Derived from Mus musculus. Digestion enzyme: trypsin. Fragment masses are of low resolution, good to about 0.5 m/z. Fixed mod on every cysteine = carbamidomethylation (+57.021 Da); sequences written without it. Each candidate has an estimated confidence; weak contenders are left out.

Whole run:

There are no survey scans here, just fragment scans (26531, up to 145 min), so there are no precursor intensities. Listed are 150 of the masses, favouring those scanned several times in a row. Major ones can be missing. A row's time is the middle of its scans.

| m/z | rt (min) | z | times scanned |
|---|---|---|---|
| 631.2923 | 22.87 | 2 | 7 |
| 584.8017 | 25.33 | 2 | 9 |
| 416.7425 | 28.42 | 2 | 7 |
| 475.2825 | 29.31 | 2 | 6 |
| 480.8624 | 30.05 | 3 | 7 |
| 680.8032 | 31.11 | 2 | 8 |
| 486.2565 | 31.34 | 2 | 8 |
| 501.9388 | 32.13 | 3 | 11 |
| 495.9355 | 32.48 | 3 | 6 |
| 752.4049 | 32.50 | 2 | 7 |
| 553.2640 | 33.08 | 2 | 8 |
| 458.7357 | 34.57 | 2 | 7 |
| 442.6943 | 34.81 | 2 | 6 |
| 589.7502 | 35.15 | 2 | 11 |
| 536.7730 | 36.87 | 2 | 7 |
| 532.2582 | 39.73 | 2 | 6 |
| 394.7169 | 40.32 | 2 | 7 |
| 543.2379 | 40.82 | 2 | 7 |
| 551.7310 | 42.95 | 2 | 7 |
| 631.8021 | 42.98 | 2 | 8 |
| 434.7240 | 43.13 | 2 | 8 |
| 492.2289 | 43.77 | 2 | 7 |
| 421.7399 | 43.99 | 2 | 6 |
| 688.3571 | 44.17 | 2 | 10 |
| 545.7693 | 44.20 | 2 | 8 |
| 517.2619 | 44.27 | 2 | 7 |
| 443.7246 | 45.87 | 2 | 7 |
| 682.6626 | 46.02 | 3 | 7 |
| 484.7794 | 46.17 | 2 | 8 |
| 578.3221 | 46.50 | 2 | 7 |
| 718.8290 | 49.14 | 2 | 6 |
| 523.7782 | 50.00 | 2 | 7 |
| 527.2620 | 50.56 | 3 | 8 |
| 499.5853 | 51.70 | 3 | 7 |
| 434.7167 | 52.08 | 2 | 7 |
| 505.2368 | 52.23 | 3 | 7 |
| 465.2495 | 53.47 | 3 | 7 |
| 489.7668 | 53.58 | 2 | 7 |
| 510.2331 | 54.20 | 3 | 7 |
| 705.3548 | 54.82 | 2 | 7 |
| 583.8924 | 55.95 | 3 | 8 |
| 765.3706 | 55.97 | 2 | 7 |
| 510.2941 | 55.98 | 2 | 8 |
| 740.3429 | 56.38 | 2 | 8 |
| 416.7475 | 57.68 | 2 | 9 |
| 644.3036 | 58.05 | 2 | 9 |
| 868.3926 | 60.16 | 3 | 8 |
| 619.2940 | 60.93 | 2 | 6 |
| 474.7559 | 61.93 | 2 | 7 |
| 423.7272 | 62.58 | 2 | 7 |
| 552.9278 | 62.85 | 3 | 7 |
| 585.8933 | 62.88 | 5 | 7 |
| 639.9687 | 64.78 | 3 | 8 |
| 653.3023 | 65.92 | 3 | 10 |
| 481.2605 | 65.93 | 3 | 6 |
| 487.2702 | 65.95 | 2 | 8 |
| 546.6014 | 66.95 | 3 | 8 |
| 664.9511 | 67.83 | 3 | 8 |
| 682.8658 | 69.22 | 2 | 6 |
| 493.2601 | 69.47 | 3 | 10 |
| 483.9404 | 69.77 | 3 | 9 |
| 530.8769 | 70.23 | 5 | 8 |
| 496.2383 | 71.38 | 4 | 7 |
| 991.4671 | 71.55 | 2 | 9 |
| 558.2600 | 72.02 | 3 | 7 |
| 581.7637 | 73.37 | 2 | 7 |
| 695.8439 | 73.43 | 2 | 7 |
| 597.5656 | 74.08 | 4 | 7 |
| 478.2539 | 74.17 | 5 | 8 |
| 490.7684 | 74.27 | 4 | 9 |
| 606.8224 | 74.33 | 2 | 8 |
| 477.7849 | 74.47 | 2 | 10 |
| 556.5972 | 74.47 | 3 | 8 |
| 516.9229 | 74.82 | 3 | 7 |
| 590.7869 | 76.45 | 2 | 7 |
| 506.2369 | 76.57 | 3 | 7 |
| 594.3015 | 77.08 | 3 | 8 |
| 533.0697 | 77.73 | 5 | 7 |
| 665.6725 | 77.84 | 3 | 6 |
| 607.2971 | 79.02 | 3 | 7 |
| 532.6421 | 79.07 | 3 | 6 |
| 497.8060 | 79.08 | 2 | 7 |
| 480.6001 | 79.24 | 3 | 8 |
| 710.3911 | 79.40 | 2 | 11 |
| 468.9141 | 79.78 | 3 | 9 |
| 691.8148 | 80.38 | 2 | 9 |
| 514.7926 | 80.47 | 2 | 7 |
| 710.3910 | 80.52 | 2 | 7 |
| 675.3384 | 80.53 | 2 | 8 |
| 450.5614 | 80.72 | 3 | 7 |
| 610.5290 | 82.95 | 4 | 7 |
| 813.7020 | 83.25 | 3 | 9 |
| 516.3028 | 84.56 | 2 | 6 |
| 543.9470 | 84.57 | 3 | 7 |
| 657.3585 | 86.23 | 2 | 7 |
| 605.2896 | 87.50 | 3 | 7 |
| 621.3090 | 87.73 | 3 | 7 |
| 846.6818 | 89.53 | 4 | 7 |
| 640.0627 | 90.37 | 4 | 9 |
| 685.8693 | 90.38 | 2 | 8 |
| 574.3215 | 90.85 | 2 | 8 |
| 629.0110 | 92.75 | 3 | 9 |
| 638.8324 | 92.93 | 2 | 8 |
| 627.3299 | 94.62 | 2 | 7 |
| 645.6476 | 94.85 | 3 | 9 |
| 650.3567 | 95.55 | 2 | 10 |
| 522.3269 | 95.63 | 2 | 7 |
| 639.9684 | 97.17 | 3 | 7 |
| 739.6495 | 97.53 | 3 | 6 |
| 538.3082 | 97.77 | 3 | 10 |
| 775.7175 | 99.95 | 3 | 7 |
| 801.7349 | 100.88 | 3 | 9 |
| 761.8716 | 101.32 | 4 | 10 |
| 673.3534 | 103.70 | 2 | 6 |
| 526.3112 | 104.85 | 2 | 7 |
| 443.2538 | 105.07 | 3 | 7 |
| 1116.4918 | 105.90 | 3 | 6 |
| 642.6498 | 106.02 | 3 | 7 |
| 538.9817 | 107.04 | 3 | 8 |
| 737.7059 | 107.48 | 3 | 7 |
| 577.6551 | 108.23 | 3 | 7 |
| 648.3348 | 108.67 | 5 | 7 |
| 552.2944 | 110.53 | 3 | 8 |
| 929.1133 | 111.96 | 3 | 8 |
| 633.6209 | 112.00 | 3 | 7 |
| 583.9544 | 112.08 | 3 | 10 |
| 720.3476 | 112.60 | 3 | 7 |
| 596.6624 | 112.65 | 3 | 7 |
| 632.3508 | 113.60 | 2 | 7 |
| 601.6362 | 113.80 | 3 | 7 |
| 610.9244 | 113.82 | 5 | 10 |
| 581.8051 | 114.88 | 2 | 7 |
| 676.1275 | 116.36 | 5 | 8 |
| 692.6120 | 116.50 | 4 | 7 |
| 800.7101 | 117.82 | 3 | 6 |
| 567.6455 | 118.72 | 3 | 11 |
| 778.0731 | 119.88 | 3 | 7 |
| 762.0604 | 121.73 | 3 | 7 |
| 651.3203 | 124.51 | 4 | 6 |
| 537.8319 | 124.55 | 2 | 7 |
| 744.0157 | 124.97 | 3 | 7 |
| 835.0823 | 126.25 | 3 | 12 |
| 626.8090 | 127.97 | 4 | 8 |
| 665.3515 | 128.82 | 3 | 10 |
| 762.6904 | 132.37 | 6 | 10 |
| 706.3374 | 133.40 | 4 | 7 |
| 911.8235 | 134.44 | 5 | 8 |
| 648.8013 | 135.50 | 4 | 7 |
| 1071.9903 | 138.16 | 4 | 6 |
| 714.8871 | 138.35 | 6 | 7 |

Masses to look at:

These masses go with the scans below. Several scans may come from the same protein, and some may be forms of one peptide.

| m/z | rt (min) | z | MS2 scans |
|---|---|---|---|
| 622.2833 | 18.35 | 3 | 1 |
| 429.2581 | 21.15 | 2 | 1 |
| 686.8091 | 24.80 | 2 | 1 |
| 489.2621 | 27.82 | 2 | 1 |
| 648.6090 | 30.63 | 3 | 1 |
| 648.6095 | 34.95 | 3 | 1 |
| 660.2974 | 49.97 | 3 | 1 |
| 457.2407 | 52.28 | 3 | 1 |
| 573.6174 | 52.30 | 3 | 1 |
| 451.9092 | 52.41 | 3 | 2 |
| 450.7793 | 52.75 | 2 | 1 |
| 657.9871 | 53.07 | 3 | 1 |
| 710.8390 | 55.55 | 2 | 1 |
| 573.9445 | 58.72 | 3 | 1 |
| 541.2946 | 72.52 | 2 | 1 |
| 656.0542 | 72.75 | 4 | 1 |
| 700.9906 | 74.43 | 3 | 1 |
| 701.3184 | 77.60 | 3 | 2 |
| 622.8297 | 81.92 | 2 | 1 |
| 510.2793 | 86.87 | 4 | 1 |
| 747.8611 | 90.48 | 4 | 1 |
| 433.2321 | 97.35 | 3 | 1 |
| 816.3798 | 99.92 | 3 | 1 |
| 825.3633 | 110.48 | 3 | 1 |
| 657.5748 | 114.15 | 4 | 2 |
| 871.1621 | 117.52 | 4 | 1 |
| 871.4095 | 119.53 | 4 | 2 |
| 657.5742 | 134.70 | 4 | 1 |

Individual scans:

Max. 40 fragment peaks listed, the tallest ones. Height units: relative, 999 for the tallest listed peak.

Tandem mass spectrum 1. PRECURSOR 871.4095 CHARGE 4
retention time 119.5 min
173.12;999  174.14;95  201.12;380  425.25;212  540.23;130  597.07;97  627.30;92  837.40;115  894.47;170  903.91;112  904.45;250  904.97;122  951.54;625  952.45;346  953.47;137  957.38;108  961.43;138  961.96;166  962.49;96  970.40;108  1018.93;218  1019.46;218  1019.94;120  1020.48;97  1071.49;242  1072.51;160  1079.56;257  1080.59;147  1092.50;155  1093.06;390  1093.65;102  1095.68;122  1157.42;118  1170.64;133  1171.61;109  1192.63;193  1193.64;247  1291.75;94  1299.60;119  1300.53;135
Ions assigned:
| m/z | ion |
|---|---|
| 173.12 | a2 |
| 951.54 | y9 |
| 201.12 | b2 |
| 952.45 | y9 M+1 |
| 1079.56 | y10 |
| 904.45 | y17^2 |
| 1193.64 | b22-H2O^2 |
| 1071.49 | b10 |
| 1019.46 | y19^2 |
| 425.25 | y3 |
| 1192.63 | y11 |
| 894.47 | y8 |
| 961.96 | y18^2 |
| 1072.51 | b10 M+1 |
| 1092.50 | y20^2 |
| 1080.59 | y10 M+1 |
| 1170.64 | b11 |
| 540.23 | y4 |
| 1299.60 | b12 |
| 1157.42 | y21^2 |
| 837.40 | y7 |
| 1171.61 | b11 M+1 |
| 957.38 | b9 |
| 597.07 | y11^2 or y17-H2O^3 |
| 1291.75 | y12 |
| 627.30 | y5 |
Interpretation: SIVNN(deam)GHSFNVEFDDSQDNAVLKGGPLSDSYR
Assignment confidence: 75%
Not ruled out: SIVN(deam)NGHSFNVEFDDSQDNAVLKGGPLSDSYR (confidence 15%); SIVNNGHSFN(deam)VEFDDSQDNAVLKGGPLSDSYR (confidence 5%)

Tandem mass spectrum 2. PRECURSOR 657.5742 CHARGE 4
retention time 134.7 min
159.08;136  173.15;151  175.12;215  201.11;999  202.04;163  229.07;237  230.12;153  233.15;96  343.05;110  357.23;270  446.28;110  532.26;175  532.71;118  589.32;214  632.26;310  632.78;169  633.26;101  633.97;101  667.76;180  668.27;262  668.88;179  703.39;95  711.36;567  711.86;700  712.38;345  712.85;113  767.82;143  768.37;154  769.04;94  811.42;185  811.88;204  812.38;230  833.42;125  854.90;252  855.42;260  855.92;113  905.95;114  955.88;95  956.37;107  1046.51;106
Ions assigned:
| m/z | ion |
|---|---|
| 201.11 | a2 |
| 711.36 | y13^2 |
| 632.26 | y11^2 |
| 357.23 | b3 |
| 668.27 | y12^2 |
| 855.42 | y16^2 |
| 229.07 | b2 |
| 175.12 | y1 |
| 589.32 | b5 |
| 811.42 | y15^2 or b16^2 |
| 532.26 | y9^2 |
| 768.37 | y14^2 |
| 905.95 | y17^2 |
| 956.37 | y18^2 |
| 1046.51 | y9-NH3 |
Interpretation: DIQMTQTTSSLSASLGDRVTISCR
Assignment confidence: 99%
Not ruled out: -

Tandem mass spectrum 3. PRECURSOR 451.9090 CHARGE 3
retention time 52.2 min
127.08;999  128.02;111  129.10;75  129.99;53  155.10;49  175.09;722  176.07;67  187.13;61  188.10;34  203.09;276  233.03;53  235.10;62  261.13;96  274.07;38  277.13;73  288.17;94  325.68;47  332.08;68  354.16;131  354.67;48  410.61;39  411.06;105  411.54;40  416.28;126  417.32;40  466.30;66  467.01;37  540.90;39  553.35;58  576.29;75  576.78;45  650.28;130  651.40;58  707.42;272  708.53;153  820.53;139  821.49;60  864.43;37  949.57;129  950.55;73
Ions assigned:
| m/z | ion |
|---|---|
| 175.09 | y1 |
| 203.09 | b2 |
| 707.42 | y6 |
| 708.53 | y6 M+1 |
| 820.53 | y7 |
| 354.16 | y6^2 |
| 650.28 | y5 |
| 949.57 | y8 |
| 416.28 | y3 |
| 411.06 | y7^2 |
| 288.17 | y2 |
| 576.29 | y10^2 |
| 277.13 | y4^2 |
| 950.55 | y8 M+1 |
| 466.30 | y8-H2O^2 |
| 821.49 | y7 M+1 |
| 553.35 | y4 |
| 651.40 | y5 M+1 |
| 325.68 | y5^2 |
| 417.32 | y3 M+1 |
| 540.90 | y9^2 |
| 274.07 | b3 |
Interpretation: AMAMELGPHKIR
Assignment confidence: 99%
Not ruled out: -

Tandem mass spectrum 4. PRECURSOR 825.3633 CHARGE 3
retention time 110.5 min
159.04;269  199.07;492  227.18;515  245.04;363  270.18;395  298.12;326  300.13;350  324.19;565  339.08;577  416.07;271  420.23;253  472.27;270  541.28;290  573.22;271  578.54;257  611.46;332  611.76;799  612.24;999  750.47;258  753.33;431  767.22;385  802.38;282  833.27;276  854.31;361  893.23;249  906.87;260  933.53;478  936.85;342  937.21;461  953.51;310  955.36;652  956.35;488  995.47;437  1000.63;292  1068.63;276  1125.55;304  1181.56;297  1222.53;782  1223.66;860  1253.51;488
Ions assigned:
| m/z | ion |
|---|---|
| 612.24 | y11^2 |
| 1222.53 | y11 |
| 955.36 | b8 |
| 324.19 | b2 |
| 227.18 | b3^2 |
| 956.35 | b8 M+1 |
| 753.33 | y6 |
| 854.31 | b7 |
| 953.51 | y8 |
| 1125.55 | y10 |
| 1181.56 | b10 |
| 1068.63 | y9 |
| 159.04 | imm W |
| 420.23 | y3 |
Interpretation: WHESPCGTPEAPGN(deam)SIEGFLCK
Assignment confidence: 98%
Not ruled out: -

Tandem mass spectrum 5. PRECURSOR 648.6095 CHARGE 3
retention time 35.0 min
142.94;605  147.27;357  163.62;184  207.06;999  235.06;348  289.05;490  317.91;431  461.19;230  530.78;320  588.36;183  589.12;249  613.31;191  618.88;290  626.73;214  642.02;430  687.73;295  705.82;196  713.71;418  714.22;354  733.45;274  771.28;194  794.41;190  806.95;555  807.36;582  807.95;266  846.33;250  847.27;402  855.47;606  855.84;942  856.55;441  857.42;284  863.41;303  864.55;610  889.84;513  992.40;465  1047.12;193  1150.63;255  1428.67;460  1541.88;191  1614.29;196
Ions assigned:
| m/z | ion |
|---|---|
| 207.06 | a2 |
| 855.84 | y16^2 |
| 806.95 | y15^2 |
| 642.02 | y11^2 |
| 713.71 | y13^2 |
| 147.27 | y1 |
| 235.06 | b2 |
| 863.41 | y8 |
| 846.33 | y8-NH3 or y16-H2O^2 |
| 771.28 | y14^2 |
| 1541.88 | y14 |
Interpretation: M(ox)SPADGSMCKAETSQAEK
Assignment confidence: 90%
Not ruled out: -

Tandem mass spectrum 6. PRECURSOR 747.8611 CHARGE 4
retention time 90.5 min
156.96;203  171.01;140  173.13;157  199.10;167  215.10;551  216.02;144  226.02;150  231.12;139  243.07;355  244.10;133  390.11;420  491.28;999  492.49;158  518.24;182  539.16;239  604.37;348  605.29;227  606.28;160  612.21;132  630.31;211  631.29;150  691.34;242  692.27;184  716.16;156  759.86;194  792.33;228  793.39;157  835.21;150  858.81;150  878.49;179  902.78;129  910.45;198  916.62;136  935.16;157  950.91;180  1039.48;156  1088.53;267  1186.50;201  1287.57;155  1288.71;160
Ions assigned:
| m/z | ion |
|---|---|
| 491.28 | y5 |
| 215.10 | a2 |
| 390.11 | y4 |
| 243.07 | b2 |
| 604.37 | y6 |
| 1088.53 | y20^2 |
| 691.34 | y7 |
| 792.33 | y8 |
| 1186.50 | y11 |
| 950.91 | y18^2 |
| 1039.48 | y10 |
| 1287.57 | y12 |
| 858.81 | y16^2 |
| 902.78 | y17^2 |
Interpretation: ELLANRDDCPSTVTKTFSCTSITASGR as its M+1 isotope
Assignment confidence: 98%
Not ruled out: -

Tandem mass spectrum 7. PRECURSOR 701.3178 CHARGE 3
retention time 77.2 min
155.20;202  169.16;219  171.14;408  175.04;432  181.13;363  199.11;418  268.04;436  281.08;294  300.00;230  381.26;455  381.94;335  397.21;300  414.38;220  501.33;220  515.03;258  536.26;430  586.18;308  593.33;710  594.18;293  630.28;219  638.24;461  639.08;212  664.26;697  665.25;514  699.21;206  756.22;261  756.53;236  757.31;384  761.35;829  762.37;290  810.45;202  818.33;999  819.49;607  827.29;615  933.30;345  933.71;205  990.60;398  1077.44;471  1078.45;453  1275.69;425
Ions assigned:
| m/z | ion |
|---|---|
| 818.33 | y8 |
| 761.35 | y7 |
| 593.33 | y5 |
| 664.26 | y6 |
| 827.29 | b9 |
| 819.49 | y8 M+1 |
| 1077.44 | y11 |
| 638.24 | y13^2 |
| 381.26 | y7^2 |
| 175.04 | y1 |
| 536.26 | y4 |
| 1275.69 | y13 |
| 990.60 | y10 |
| 933.30 | y9 |
| 586.18 | b6 |
| 281.08 | b3-H2O |
| 594.18 | y5 M+1 |
| 762.37 | y7 M+1 |
| 756.22 | b8 |
| 414.38 | b9^2 |
| 699.21 | b7 |
Interpretation: NPSDN(deam)GIGAPTSGDGPAGPYTR
Assignment confidence: 35%
Not ruled out: -

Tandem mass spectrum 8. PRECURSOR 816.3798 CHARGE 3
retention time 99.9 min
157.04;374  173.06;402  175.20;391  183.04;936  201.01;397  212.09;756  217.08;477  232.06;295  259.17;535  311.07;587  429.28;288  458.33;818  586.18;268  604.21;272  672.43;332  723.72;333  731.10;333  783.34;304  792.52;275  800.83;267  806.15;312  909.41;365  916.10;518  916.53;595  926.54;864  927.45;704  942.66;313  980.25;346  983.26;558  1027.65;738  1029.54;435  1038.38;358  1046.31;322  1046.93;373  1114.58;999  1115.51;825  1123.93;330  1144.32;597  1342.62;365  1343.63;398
Ions assigned:
| m/z | ion |
|---|---|
| 1114.58 | y10 |
| 183.04 | b2-H2O |
| 926.54 | y8 |
| 1115.51 | y10 M+1 |
| 458.33 | y4 |
| 1027.65 | y9 |
| 916.10 | y16^2 |
| 173.06 | a2 |
| 201.01 | b2 |
| 175.20 | y1 |
| 157.04 | y1-H2O |
| 1342.62 | y12 |
| 1123.93 | y20^2 |
| 1046.31 | y18^2 |
| 232.06 | y2 |
| 586.18 | y5 |
| 800.83 | y14^2 or b15-H2O^2 |
Interpretation: EAGVEMDDEEDLSTPNEKLLGR
Assignment confidence: 99%
Not ruled out: -

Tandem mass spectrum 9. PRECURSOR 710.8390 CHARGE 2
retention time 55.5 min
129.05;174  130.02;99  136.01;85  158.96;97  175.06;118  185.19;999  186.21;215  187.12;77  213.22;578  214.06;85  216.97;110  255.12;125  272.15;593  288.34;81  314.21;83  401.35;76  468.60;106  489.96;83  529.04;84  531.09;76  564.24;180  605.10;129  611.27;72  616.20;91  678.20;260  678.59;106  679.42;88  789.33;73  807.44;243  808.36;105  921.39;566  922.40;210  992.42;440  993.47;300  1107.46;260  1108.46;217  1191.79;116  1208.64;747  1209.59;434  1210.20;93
Ions assigned:
| m/z | ion |
|---|---|
| 185.19 | a2 |
| 1208.64 | y10 |
| 272.15 | y2 |
| 213.22 | b2 |
| 921.39 | y7 |
| 992.42 | y8 |
| 1209.59 | y10 M+1 |
| 993.47 | y8 M+1 |
| 1107.46 | y9 |
| 678.20 | y5 |
| 807.44 | y6 |
| 1108.46 | y9 M+1 |
| 922.40 | y7 M+1 |
| 564.24 | y4 |
| 255.12 | y2-NH3 |
| 175.06 | y1 |
| 808.36 | y6 M+1 |
| 136.01 | imm Y |
| 314.21 | b3 |
| 789.33 | y6-H2O |
Interpretation: VITN(deam)ANENYEPR
Assignment confidence: 55%
Not ruled out: VITNAN(deam)ENYEPR (confidence 30%)

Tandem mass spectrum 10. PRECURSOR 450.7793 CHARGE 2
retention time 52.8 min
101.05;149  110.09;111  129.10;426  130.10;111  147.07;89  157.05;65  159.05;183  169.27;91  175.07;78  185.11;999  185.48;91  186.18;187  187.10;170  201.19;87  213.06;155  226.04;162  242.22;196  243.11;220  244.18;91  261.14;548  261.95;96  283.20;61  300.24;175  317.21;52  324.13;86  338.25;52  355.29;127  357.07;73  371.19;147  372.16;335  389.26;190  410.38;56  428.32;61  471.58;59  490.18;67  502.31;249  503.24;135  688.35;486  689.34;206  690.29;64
Ions assigned:
| m/z | ion |
|---|---|
| 185.11 | a2 |
| 261.14 | y2 |
| 688.35 | y6 |
| 129.10 | y1-H2O |
| 372.16 | y3-NH3 |
| 502.31 | y4 |
| 243.11 | y2-H2O |
| 689.34 | y6 M+1 |
| 389.26 | y3 |
| 300.24 | b3 |
| 213.06 | b2 |
| 371.19 | y3-H2O |
| 147.07 | y1 |
| 283.20 | b3-NH3 |
Interpretation: LVSVLQNK
Assignment confidence: 95%
Not ruled out: -

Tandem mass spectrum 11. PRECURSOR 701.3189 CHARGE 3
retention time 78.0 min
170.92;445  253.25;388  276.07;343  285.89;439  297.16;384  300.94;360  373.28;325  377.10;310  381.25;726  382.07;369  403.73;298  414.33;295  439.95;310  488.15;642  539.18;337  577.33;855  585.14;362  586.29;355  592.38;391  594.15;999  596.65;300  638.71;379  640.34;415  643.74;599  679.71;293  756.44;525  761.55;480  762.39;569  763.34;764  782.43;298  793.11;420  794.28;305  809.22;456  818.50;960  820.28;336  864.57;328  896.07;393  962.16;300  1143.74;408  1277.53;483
Ions assigned:
| m/z | ion |
|---|---|
| 818.50 | y8 |
| 756.44 | b8 |
| 761.55 | y7 |
| 638.71 | y13^2 |
| 276.07 | y2 |
| 539.18 | y11^2 |
| 414.33 | b4 |
Interpretation: NPSDN(deam)GIGAPTSGDGPAGPYTR
Assignment confidence: 30%
Not ruled out: N(deam)PSDNGIGAPTSGDGPAGPYTR (confidence 10%)

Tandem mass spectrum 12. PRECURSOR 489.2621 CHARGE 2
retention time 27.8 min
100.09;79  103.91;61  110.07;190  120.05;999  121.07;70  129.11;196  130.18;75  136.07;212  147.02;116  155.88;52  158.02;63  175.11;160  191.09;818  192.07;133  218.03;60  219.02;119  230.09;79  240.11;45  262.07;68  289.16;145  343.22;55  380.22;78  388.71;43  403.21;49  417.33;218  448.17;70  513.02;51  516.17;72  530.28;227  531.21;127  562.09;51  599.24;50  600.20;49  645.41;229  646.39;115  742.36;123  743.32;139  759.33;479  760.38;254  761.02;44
Ions assigned:
| m/z | ion |
|---|---|
| 120.05 | imm F |
| 191.09 | a2 |
| 759.33 | y6 |
| 760.38 | y6 M+1 |
| 645.41 | y5 |
| 530.28 | y4 |
| 417.33 | y3 |
| 175.11 | y1 |
| 289.16 | y2 |
| 742.36 | y6-NH3 |
| 219.02 | b2 |
| 646.39 | y5 M+1 |
| 380.22 | y6^2 |
| 448.17 | b4 |
| 158.02 | y1-NH3 |
Interpretation: AFNDLKNR
Assignment confidence: 99%
Not ruled out: -

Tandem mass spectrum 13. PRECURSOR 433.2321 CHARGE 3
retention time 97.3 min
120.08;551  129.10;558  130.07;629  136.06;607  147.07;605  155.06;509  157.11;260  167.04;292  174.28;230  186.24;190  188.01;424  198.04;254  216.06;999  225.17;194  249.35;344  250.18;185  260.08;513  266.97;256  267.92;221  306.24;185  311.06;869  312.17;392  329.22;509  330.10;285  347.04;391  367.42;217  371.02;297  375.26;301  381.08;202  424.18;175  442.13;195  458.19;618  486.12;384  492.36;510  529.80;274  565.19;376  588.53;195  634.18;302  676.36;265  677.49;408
Ions assigned:
| m/z | ion |
|---|---|
| 216.06 | b2 |
| 136.06 | imm Y |
| 147.07 | y1 |
| 129.10 | y1-H2O |
| 260.08 | y2 |
| 492.36 | b4 |
| 329.22 | b3 |
| 188.01 | a2 |
| 347.04 | y3 or y6^2 |
| 565.19 | y5 |
| 198.04 | b2-H2O |
| 174.28 | y3^2 |
| 367.42 | b6^2 |
Interpretation: NTLYLQMSSLK
Assignment confidence: 99%
Not ruled out: -

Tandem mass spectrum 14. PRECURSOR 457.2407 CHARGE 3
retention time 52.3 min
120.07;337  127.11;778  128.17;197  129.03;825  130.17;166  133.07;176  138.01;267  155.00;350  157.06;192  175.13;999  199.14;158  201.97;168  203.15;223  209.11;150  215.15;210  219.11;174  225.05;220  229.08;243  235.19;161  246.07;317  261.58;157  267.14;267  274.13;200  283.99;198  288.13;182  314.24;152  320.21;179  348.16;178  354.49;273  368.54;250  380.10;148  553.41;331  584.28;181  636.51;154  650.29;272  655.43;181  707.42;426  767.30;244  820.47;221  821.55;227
Relative to scan 3, the neutral mass is about 16.00 Da heavier. Shared peaks include scan 3's b2, b3, y1, y2, y4, y6, y6^2 and y7. Moved by the same mass, divided by the ion's charge: that scan's y10^2 to 584.28.
Ions assigned:
| m/z | ion |
|---|---|
| 175.13 | y1 |
| 707.42 | y6 |
| 553.41 | y4 |
| 246.07 | a3 |
| 354.49 | y6^2 |
| 650.29 | y11^2 or y5 |
| 203.15 | b2 |
| 820.47 | y7 |
| 274.13 | b3 |
| 157.06 | y1-H2O |
| 288.13 | y2 |
| 584.28 | y10^2 |
Interpretation: AMAM(ox)ELGPHKIR
Assignment confidence: 95%
Not ruled out: -

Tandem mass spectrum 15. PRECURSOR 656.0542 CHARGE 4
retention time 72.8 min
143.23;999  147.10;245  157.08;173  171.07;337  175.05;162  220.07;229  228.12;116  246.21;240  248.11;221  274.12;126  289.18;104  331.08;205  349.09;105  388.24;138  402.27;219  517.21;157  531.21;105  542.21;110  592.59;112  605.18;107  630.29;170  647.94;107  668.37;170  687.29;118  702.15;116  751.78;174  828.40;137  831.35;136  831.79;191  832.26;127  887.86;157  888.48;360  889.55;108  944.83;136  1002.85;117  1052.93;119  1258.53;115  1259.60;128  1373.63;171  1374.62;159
Ions assigned:
| m/z | ion |
|---|---|
| 143.23 | a2 |
| 171.07 | b2 |
| 147.10 | y1 |
| 246.21 | y2 |
| 402.27 | y4 |
| 331.08 | b3 |
| 751.78 | y13^2 |
| 1373.63 | y12 |
| 668.37 | y6 |
| 1374.62 | y12 M+1 |
| 887.86 | y15^2 |
| 828.40 | y7 |
| 831.35 | y14^2 or b15-H2O^2 |
| 944.83 | y16^2 |
| 687.29 | y12^2 |
| 228.12 | y2-H2O |
| 1258.53 | y11 |
| 592.59 | y15^3 |
| 531.21 | y5 |
Interpretation: GICSTTNILCKN(deam)GQMNCHEGVVK
Assignment confidence: 55%
Not ruled out: GICSTTNILCKNGQMN(deam)CHEGVVK (confidence 30%); GICSTTNILCKNGQ(deam)MNCHEGVVK (confidence 10%)

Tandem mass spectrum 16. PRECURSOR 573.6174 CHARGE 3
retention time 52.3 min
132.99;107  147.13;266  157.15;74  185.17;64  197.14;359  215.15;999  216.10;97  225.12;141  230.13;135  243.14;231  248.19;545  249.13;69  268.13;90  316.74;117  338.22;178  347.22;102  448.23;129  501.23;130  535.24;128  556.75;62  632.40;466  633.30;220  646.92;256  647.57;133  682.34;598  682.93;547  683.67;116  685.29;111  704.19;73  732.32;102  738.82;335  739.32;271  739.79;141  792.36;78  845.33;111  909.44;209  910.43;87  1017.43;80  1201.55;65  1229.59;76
Ions assigned:
| m/z | ion |
|---|---|
| 215.15 | a2 |
| 682.34 | y12^2 |
| 248.19 | y2 |
| 632.40 | y6 |
| 738.82 | y13^2 |
| 147.13 | y1 |
| 646.92 | y11^2 |
| 243.14 | b2 |
| 633.30 | y6 M+1 |
| 909.44 | b8-H2O |
| 338.22 | b3-H2O |
| 225.12 | b2-H2O |
| 230.13 | y2-H2O |
| 448.23 | y4 |
| 535.24 | y5 |
| 316.74 | y6^2 |
| 347.22 | y3 |
| 268.13 | y5^2 |
| 910.43 | b8-H2O M+1 |
| 792.36 | y7 |
Interpretation: ELLANRDDCPSTVTK
Assignment confidence: 99%
Not ruled out: -

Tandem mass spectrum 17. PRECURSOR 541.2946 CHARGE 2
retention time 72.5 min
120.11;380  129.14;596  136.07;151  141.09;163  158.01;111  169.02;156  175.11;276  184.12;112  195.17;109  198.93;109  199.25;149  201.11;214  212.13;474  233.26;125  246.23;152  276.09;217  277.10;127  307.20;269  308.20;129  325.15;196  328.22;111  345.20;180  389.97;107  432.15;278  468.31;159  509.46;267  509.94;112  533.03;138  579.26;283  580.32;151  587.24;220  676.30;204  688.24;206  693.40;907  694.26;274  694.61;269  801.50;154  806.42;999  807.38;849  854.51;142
Ions assigned:
| m/z | ion |
|---|---|
| 806.42 | y7 |
| 693.40 | y6 |
| 579.26 | y5 |
| 432.15 | y4 |
| 175.11 | y1 |
| 694.26 | y6 M+1 |
| 276.09 | b2 |
| 676.30 | y6-NH3 |
| 345.20 | y3 |
| 328.22 | y3-NH3 |
Interpretation: M(ox)KLNFSGLR
Assignment confidence: 99%
Not ruled out: -

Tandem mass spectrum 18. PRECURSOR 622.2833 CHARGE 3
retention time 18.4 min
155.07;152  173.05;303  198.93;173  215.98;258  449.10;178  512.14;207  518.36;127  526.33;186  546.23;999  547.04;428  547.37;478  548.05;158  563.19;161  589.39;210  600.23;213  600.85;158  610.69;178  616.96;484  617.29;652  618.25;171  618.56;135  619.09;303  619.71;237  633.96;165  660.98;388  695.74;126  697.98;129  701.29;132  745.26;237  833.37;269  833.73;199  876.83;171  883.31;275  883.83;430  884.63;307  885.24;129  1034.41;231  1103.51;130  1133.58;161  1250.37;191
Ions assigned:
| m/z | ion |
|---|---|
| 546.23 | y4 |
| 617.29 | y5 or y11^2 |
| 883.83 | y15^2 |
| 547.04 | y4 M+1 |
| 173.05 | a2 |
| 745.26 | y6 |
| 600.23 | y5-NH3 |
| 589.39 | y15^3 |
| 449.10 | y3 |
| 695.74 | y12^2 |
Interpretation: VTDCRETGNSKAPNCR
Assignment confidence: 90%
Not ruled out: -

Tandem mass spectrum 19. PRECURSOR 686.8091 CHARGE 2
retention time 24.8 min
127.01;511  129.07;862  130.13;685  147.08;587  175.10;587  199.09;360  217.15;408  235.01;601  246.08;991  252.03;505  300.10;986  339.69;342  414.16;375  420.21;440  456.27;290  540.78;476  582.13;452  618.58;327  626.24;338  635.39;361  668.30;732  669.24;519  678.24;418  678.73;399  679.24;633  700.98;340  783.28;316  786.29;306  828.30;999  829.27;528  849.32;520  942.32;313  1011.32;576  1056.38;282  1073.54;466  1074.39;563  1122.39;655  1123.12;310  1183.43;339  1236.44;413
Ions assigned:
| m/z | ion |
|---|---|
| 828.30 | y7 |
| 246.08 | y2 |
| 300.10 | b3 |
| 129.07 | y1-H2O |
| 668.30 | y6 |
| 147.08 | y1 |
| 829.27 | y7 M+1 |
| 1073.54 | y9 |
| 942.32 | y8 |
| 1056.38 | y9-NH3 |
Interpretation: NGQMNCHEGVVK
Assignment confidence: 99%
Not ruled out: -

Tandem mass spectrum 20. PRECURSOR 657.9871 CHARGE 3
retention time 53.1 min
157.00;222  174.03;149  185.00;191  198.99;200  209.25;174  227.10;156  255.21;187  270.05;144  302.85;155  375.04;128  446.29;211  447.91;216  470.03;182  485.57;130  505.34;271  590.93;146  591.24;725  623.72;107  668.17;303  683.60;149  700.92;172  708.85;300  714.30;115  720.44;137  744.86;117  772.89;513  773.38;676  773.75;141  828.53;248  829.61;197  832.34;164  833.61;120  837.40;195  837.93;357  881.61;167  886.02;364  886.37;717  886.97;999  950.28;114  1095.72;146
Ions assigned:
| m/z | ion |
|---|---|
| 591.24 | y18^3 |
| 886.37 | y18^2 |
| 773.38 | y16^2 |
| 668.17 | b7-NH3 |
| 708.85 | y14^2 |
| 505.34 | y5 |
| 828.53 | y17-H2O^2 |
| 837.40 | y17^2 |
| 185.00 | b2-NH3 |
| 832.34 | y9 |
| 174.03 | a2 |
| 744.86 | y15^2 |
Interpretation: SNPEGAEDRALGAQASVGSR
Assignment confidence: 90%
Not ruled out: -

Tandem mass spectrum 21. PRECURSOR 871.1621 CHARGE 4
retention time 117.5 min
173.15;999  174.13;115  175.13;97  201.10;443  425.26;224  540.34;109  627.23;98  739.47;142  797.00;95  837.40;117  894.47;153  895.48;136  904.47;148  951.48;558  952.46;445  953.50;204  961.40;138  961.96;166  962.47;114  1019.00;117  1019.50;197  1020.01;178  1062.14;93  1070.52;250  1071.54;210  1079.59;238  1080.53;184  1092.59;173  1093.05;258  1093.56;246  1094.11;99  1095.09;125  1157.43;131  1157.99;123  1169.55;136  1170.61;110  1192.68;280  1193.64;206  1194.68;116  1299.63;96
Ions assigned:
| m/z | ion |
|---|---|
| 173.15 | a2 |
| 951.48 | y9 |
| 201.10 | b2 |
| 1192.68 | y11 |
| 1070.52 | b10 |
| 1079.59 | y10 |
| 425.26 | y3 |
| 1071.54 | b10 M+1 |
| 1193.64 | y11 M+1 |
| 1080.53 | y10 M+1 |
| 1020.01 | b29^3 |
| 1092.59 | y20^2 |
| 961.96 | y18^2 |
| 894.47 | y8 |
| 1169.55 | b11 |
| 1157.43 | y21^2 |
| 837.40 | y7 |
| 1019.00 | y19^2 |
| 1170.61 | b11 M+1 |
| 540.34 | y4 |
| 627.23 | y5 |
| 175.13 | y1 |
Interpretation: SIVNNGHSFNVEFDDSQDNAVLKGGPLSDSYR
Assignment confidence: 90%
Not ruled out: -

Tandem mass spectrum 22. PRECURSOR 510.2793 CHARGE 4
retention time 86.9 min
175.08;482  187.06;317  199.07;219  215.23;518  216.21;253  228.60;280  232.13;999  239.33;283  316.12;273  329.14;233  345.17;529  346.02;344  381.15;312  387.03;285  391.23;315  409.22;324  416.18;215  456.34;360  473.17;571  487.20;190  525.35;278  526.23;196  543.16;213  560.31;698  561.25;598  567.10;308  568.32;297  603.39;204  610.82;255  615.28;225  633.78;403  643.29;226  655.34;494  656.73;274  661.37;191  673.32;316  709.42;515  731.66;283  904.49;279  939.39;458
Ions assigned:
| m/z | ion |
|---|---|
| 232.13 | y2 |
| 560.31 | y5 |
| 473.17 | y4 |
| 345.17 | y3 |
| 709.42 | y13^2 |
| 175.08 | y1 |
| 409.22 | b4 |
| 673.32 | y6 |
| 543.16 | y5-NH3 |
| 661.37 | y18^3 |
Interpretation: GLTHPDDSVKTLTLSQIGR
Assignment confidence: 99%
Not ruled out: -

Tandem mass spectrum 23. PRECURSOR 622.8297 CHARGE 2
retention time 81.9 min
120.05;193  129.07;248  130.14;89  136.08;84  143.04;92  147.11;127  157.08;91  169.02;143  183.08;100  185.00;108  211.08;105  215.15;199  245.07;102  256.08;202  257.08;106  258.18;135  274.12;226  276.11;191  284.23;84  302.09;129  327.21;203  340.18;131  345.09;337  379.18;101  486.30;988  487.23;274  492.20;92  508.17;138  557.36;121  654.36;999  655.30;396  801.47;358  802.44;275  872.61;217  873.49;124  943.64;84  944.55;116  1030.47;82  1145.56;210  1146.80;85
Ions assigned: none made
Interpretation: not identified

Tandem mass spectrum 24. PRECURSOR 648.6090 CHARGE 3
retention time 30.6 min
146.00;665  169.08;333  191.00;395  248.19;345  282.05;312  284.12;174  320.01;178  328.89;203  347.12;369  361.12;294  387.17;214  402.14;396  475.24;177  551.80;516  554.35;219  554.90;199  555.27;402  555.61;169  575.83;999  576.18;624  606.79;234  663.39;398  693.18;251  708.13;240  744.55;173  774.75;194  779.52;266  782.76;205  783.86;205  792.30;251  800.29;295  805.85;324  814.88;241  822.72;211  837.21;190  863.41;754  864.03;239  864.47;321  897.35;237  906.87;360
Ions assigned:
| m/z | ion |
|---|---|
| 863.41 | y8 |
| 576.18 | y10^2 or y16^3 |
| 663.39 | y6 |
| 191.00 | a2 |
| 347.12 | y3 |
| 906.87 | y17^2 |
| 779.52 | y14^2 |
| 792.30 | y7 |
| 693.18 | y12^2 |
| 814.88 | y15^2 |
| 387.17 | b4 |
| 475.24 | y4 |
Interpretation: MSPADGSM(ox)CKAETSQAEK
Assignment confidence: 99%
Not ruled out: -

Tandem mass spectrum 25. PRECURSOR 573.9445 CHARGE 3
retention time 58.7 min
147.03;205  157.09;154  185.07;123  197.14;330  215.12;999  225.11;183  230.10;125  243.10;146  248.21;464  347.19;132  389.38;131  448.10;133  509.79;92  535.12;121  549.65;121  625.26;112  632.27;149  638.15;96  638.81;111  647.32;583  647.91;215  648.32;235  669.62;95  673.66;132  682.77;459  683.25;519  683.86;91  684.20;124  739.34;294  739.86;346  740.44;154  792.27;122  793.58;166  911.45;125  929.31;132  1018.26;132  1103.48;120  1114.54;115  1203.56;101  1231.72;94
Compared with scan 16, this peptide measures about 0.98 Da heavier. Shared peaks include scan 16's y1, y2, y3, y4, y5, y6, y7 and y11^2.
Ions assigned:
| m/z | ion |
|---|---|
| 215.12 | a2 |
| 647.32 | y11^2 |
| 683.25 | y12^2 |
| 248.21 | y2 |
| 739.34 | y13^2 |
| 147.03 | y1 |
| 225.11 | b2-H2O |
| 632.27 | y6 |
| 243.10 | b2 |
| 448.10 | y4 |
| 347.19 | y3 |
| 230.10 | y2-H2O |
| 792.27 | y7 |
| 535.12 | y5 |
Interpretation: ELLAN(deam)RDDCPSTVTK
Assignment confidence: 85%
Not ruled out: ELLANR(cit)DDCPSTVTK (confidence 5%)

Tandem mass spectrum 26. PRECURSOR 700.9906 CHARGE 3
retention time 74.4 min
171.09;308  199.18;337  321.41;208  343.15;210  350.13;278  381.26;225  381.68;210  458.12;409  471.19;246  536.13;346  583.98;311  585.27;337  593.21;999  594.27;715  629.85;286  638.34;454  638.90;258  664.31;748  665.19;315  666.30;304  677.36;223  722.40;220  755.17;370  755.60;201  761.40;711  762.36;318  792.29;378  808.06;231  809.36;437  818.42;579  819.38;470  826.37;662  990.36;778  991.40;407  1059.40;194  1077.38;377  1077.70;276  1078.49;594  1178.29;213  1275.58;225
Ions assigned:
| m/z | ion |
|---|---|
| 593.21 | y5 |
| 990.36 | y10 |
| 664.31 | y6 |
| 761.40 | y7 |
| 826.37 | b9 |
| 818.42 | y8 |
| 638.34 | y13^2 |
| 991.40 | y10 M+1 |
| 1077.38 | y11 |
| 755.17 | b8 or b17^2 |
| 536.13 | y4 |
| 585.27 | b6 |
| 762.36 | y7 M+1 |
| 665.19 | y6 M+1 |
| 1275.58 | y13 |
| 381.26 | y7^2 |
| 1178.29 | y12 |
| 1059.40 | y11-H2O |
Interpretation: NPSDNGIGAPTSGDGPAGPYTR
Assignment confidence: 99%
Not ruled out: -

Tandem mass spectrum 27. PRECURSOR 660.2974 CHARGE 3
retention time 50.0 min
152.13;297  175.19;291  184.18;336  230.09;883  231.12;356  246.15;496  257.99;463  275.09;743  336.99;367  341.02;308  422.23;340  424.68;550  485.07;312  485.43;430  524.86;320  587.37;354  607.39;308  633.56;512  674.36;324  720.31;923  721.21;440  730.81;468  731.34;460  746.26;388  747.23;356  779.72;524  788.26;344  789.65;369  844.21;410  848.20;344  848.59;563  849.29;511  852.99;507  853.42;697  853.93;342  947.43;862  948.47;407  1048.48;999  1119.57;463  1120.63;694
Ions assigned:
| m/z | ion |
|---|---|
| 1048.48 | y9 |
| 720.31 | y6 |
| 947.43 | y8 |
| 275.09 | b2 |
| 852.99 | y16^2 |
| 246.15 | y2 |
| 1119.57 | y10 |
| 731.34 | y14^2 |
| 721.21 | y6 M+1 |
| 948.47 | y8 M+1 |
| 788.26 | y15^2 |
| 674.36 | y12^2 |
| 524.86 | y9^2 |
| 175.19 | y1 |
Interpretation: CNENGGN(deam)LATVKSEEEAR
Assignment confidence: 50%
Not ruled out: CNEN(deam)GGNLATVKSEEEAR (confidence 35%)

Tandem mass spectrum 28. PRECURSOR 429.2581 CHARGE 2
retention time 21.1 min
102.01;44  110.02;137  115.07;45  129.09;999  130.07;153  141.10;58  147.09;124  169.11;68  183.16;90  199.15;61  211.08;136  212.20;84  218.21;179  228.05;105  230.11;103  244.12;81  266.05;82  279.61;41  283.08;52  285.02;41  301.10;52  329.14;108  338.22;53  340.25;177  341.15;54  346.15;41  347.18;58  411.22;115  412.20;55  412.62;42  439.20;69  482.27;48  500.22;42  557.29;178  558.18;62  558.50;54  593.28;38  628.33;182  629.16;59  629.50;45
Ions assigned:
| m/z | ion |
|---|---|
| 129.09 | y1-H2O |
| 628.33 | y6 |
| 218.21 | y2 |
| 557.29 | y5 |
| 147.09 | y1 |
| 329.14 | y3-H2O |
| 230.11 | b2 |
| 558.18 | y5 M+1 |
| 629.16 | y6 M+1 |
| 347.18 | y3 |
| 301.10 | b3 |
| 283.08 | b3-H2O |
Interpretation: TKAPLEAK
Assignment confidence: 99%
Not ruled out: -

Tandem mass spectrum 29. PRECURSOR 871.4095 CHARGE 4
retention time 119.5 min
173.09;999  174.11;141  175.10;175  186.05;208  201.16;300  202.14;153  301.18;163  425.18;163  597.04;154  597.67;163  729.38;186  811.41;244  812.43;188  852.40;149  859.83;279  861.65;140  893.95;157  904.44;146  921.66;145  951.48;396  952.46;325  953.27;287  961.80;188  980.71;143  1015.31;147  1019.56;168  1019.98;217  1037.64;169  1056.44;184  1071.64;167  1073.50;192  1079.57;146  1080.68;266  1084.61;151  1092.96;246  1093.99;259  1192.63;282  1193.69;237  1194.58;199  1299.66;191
Ions assigned:
| m/z | ion |
|---|---|
| 173.09 | a2 |
| 951.48 | y9 |
| 201.16 | b2 |
| 1192.63 | y11 |
| 1092.96 | y20^2 |
| 1193.69 | y11 M+1 |
| 961.80 | y18^2 |
| 729.38 | y20^3 |
| 175.10 | y1 |
| 1019.56 | y19^2 |
| 425.18 | y3 |
| 597.04 | y11^2 |
| 1079.57 | y10 |
| 904.44 | y17^2 |
Interpretation: SIVNNGHSFNVEFDDSQDN(deam)AVLKGGPLSDSYR
Assignment confidence: 15%
Not ruled out: SIVNN(deam)GHSFNVEFDDSQDNAVLKGGPLSDSYR (confidence 10%); SIVNNGHSFNVEFDDSQ(deam)DNAVLKGGPLSDSYR (confidence 5%)

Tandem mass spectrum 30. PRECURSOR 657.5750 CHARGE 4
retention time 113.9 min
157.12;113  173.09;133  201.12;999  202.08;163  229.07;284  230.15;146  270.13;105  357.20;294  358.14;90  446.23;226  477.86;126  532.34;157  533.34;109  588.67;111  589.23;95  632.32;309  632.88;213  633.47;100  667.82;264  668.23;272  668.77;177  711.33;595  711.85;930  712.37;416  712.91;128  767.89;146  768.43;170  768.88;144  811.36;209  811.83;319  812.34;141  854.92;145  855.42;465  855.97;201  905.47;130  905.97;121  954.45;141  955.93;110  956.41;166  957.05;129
The same precursor as scan 2, but 21 min earlier. Shared peaks include that scan's y9^2, y11^2, y12^2, y13^2, y14^2, y16^2, y17^2 and y18^2.
Ions assigned:
| m/z | ion |
|---|---|
| 201.12 | a2 |
| 711.85 | y13^2 |
| 855.42 | y16^2 |
| 632.32 | y11^2 |
| 357.20 | b3 |
| 229.07 | b2 |
| 668.23 | y12^2 |
| 811.36 | b16^2 or y15^2 |
| 956.41 | y18^2 |
| 532.34 | y9^2 |
| 767.89 | y14^2 |
| 905.47 | y17^2 |
| 157.12 | y1-H2O |
| 589.23 | b5 |
| 358.14 | b3 M+1 |
Interpretation: DIQMTQTTSSLSASLGDRVTISCR
Assignment confidence: 99%
Not ruled out: -

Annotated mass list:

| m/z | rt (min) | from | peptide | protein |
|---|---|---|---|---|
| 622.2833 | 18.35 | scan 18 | VTDCRETGNSKAPNCR | Rnase4 |
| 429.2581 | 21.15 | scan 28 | TKAPLEAK | Cd93 |
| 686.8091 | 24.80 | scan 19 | NGQMNCHEGVVK | Rnase4 |
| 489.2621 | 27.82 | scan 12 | AFNDLKNR | Chia |
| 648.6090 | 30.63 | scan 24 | MSPADGSM(ox)CKAETSQAEK | Spon1 |
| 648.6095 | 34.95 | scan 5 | M(ox)SPADGSMCKAETSQAEK | Spon1 |
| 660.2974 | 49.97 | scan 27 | CNENGGN(deam)LATVKSEEEAR (site uncertain) | Cd93 |
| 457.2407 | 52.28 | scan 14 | AMAM(ox)ELGPHKIR | Cbr2 |
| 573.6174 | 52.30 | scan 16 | ELLANRDDCPSTVTK | Retnlg |
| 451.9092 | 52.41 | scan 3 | AMAMELGPHKIR | Cbr2 |
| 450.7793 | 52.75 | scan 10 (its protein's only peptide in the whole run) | LVSVLQNK | Aars1 (rests on one peptide) |
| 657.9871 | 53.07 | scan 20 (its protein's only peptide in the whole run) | SNPEGAEDRALGAQASVGSR | Babam1 (rests on one peptide) |
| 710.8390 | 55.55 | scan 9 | VITN(deam)ANENYEPR (site uncertain) | C1qb |
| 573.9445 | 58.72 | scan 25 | ELLAN(deam)RDDCPSTVTK (site uncertain) | Retnlg |
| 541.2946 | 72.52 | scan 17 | M(ox)KLNFSGLR | Cbr2 |
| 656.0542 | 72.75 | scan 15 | GICSTTNILCKN(deam)GQMNCHEGVVK (site uncertain) | Rnase4 |
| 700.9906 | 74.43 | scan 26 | NPSDNGIGAPTSGDGPAGPYTR | Chia |
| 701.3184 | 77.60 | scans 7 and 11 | NPSDN(deam)GIGAPTSGDGPAGPYTR (only a guess) | Chia, if the peptide is right |
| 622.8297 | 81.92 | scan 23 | not assigned | - |
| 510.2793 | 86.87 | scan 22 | GLTHPDDSVKTLTLSQIGR | Psmd5 |
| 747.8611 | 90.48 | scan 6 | ELLANRDDCPSTVTKTFSCTSITASGR as its M+1 isotope | Retnlg |
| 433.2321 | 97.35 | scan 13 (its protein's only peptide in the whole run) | NTLYLQMSSLK | MAb 44B1 heavy chain (A0A0E4B366) (rests on one peptide) |
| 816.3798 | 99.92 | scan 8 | EAGVEMDDEEDLSTPNEKLLGR | Dars1 |
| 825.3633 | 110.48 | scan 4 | WHESPCGTPEAPGN(deam)SIEGFLCK | Cd93 |
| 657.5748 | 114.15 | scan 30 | DIQMTQTTSSLSASLGDRVTISCR | Ig kappa chain V-V region HP R16.7 (P01644) |
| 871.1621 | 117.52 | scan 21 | SIVNNGHSFNVEFDDSQDNAVLKGGPLSDSYR | Ca2 |
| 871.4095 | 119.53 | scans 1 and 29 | SIVNN(deam)GHSFNVEFDDSQDNAVLKGGPLSDSYR (site uncertain) | Ca2 |
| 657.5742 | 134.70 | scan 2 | DIQMTQTTSSLSASLGDRVTISCR | Ig kappa chain V-V region HP R16.7 (P01644) |

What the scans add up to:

- Scans 3, 14 and 17: 2 peptides of Carbonyl reductase [NADPH] 2 (Cbr2, P08074). These scans cover residues 1-9 and 162-173 of its 244 residues.
- Scans 4, 27 and 28: 3 peptides of Complement component C1q receptor (Cd93, O89103). These scans cover residues 52-69, 81-88 and 159-180 of its 644 residues.
- Scans 6, 16 and 25: 2 peptides of Resistin-like gamma (Retnlg, Q8K426). These scans cover residues 43-69 of its 117 residues.
- Scans 12 and 26: 2 peptides of Acidic mammalian chitinase (Chia, Q91XA9). These scans cover residues 79-86 and 275-296 of its 473 residues. Scans 7 and 11 may belong here too.
- Scans 15, 18 and 19: 3 peptides of Ribonuclease 4 (Rnase4, Q9JJH1). These scans cover residues 84-122 of its 148 residues.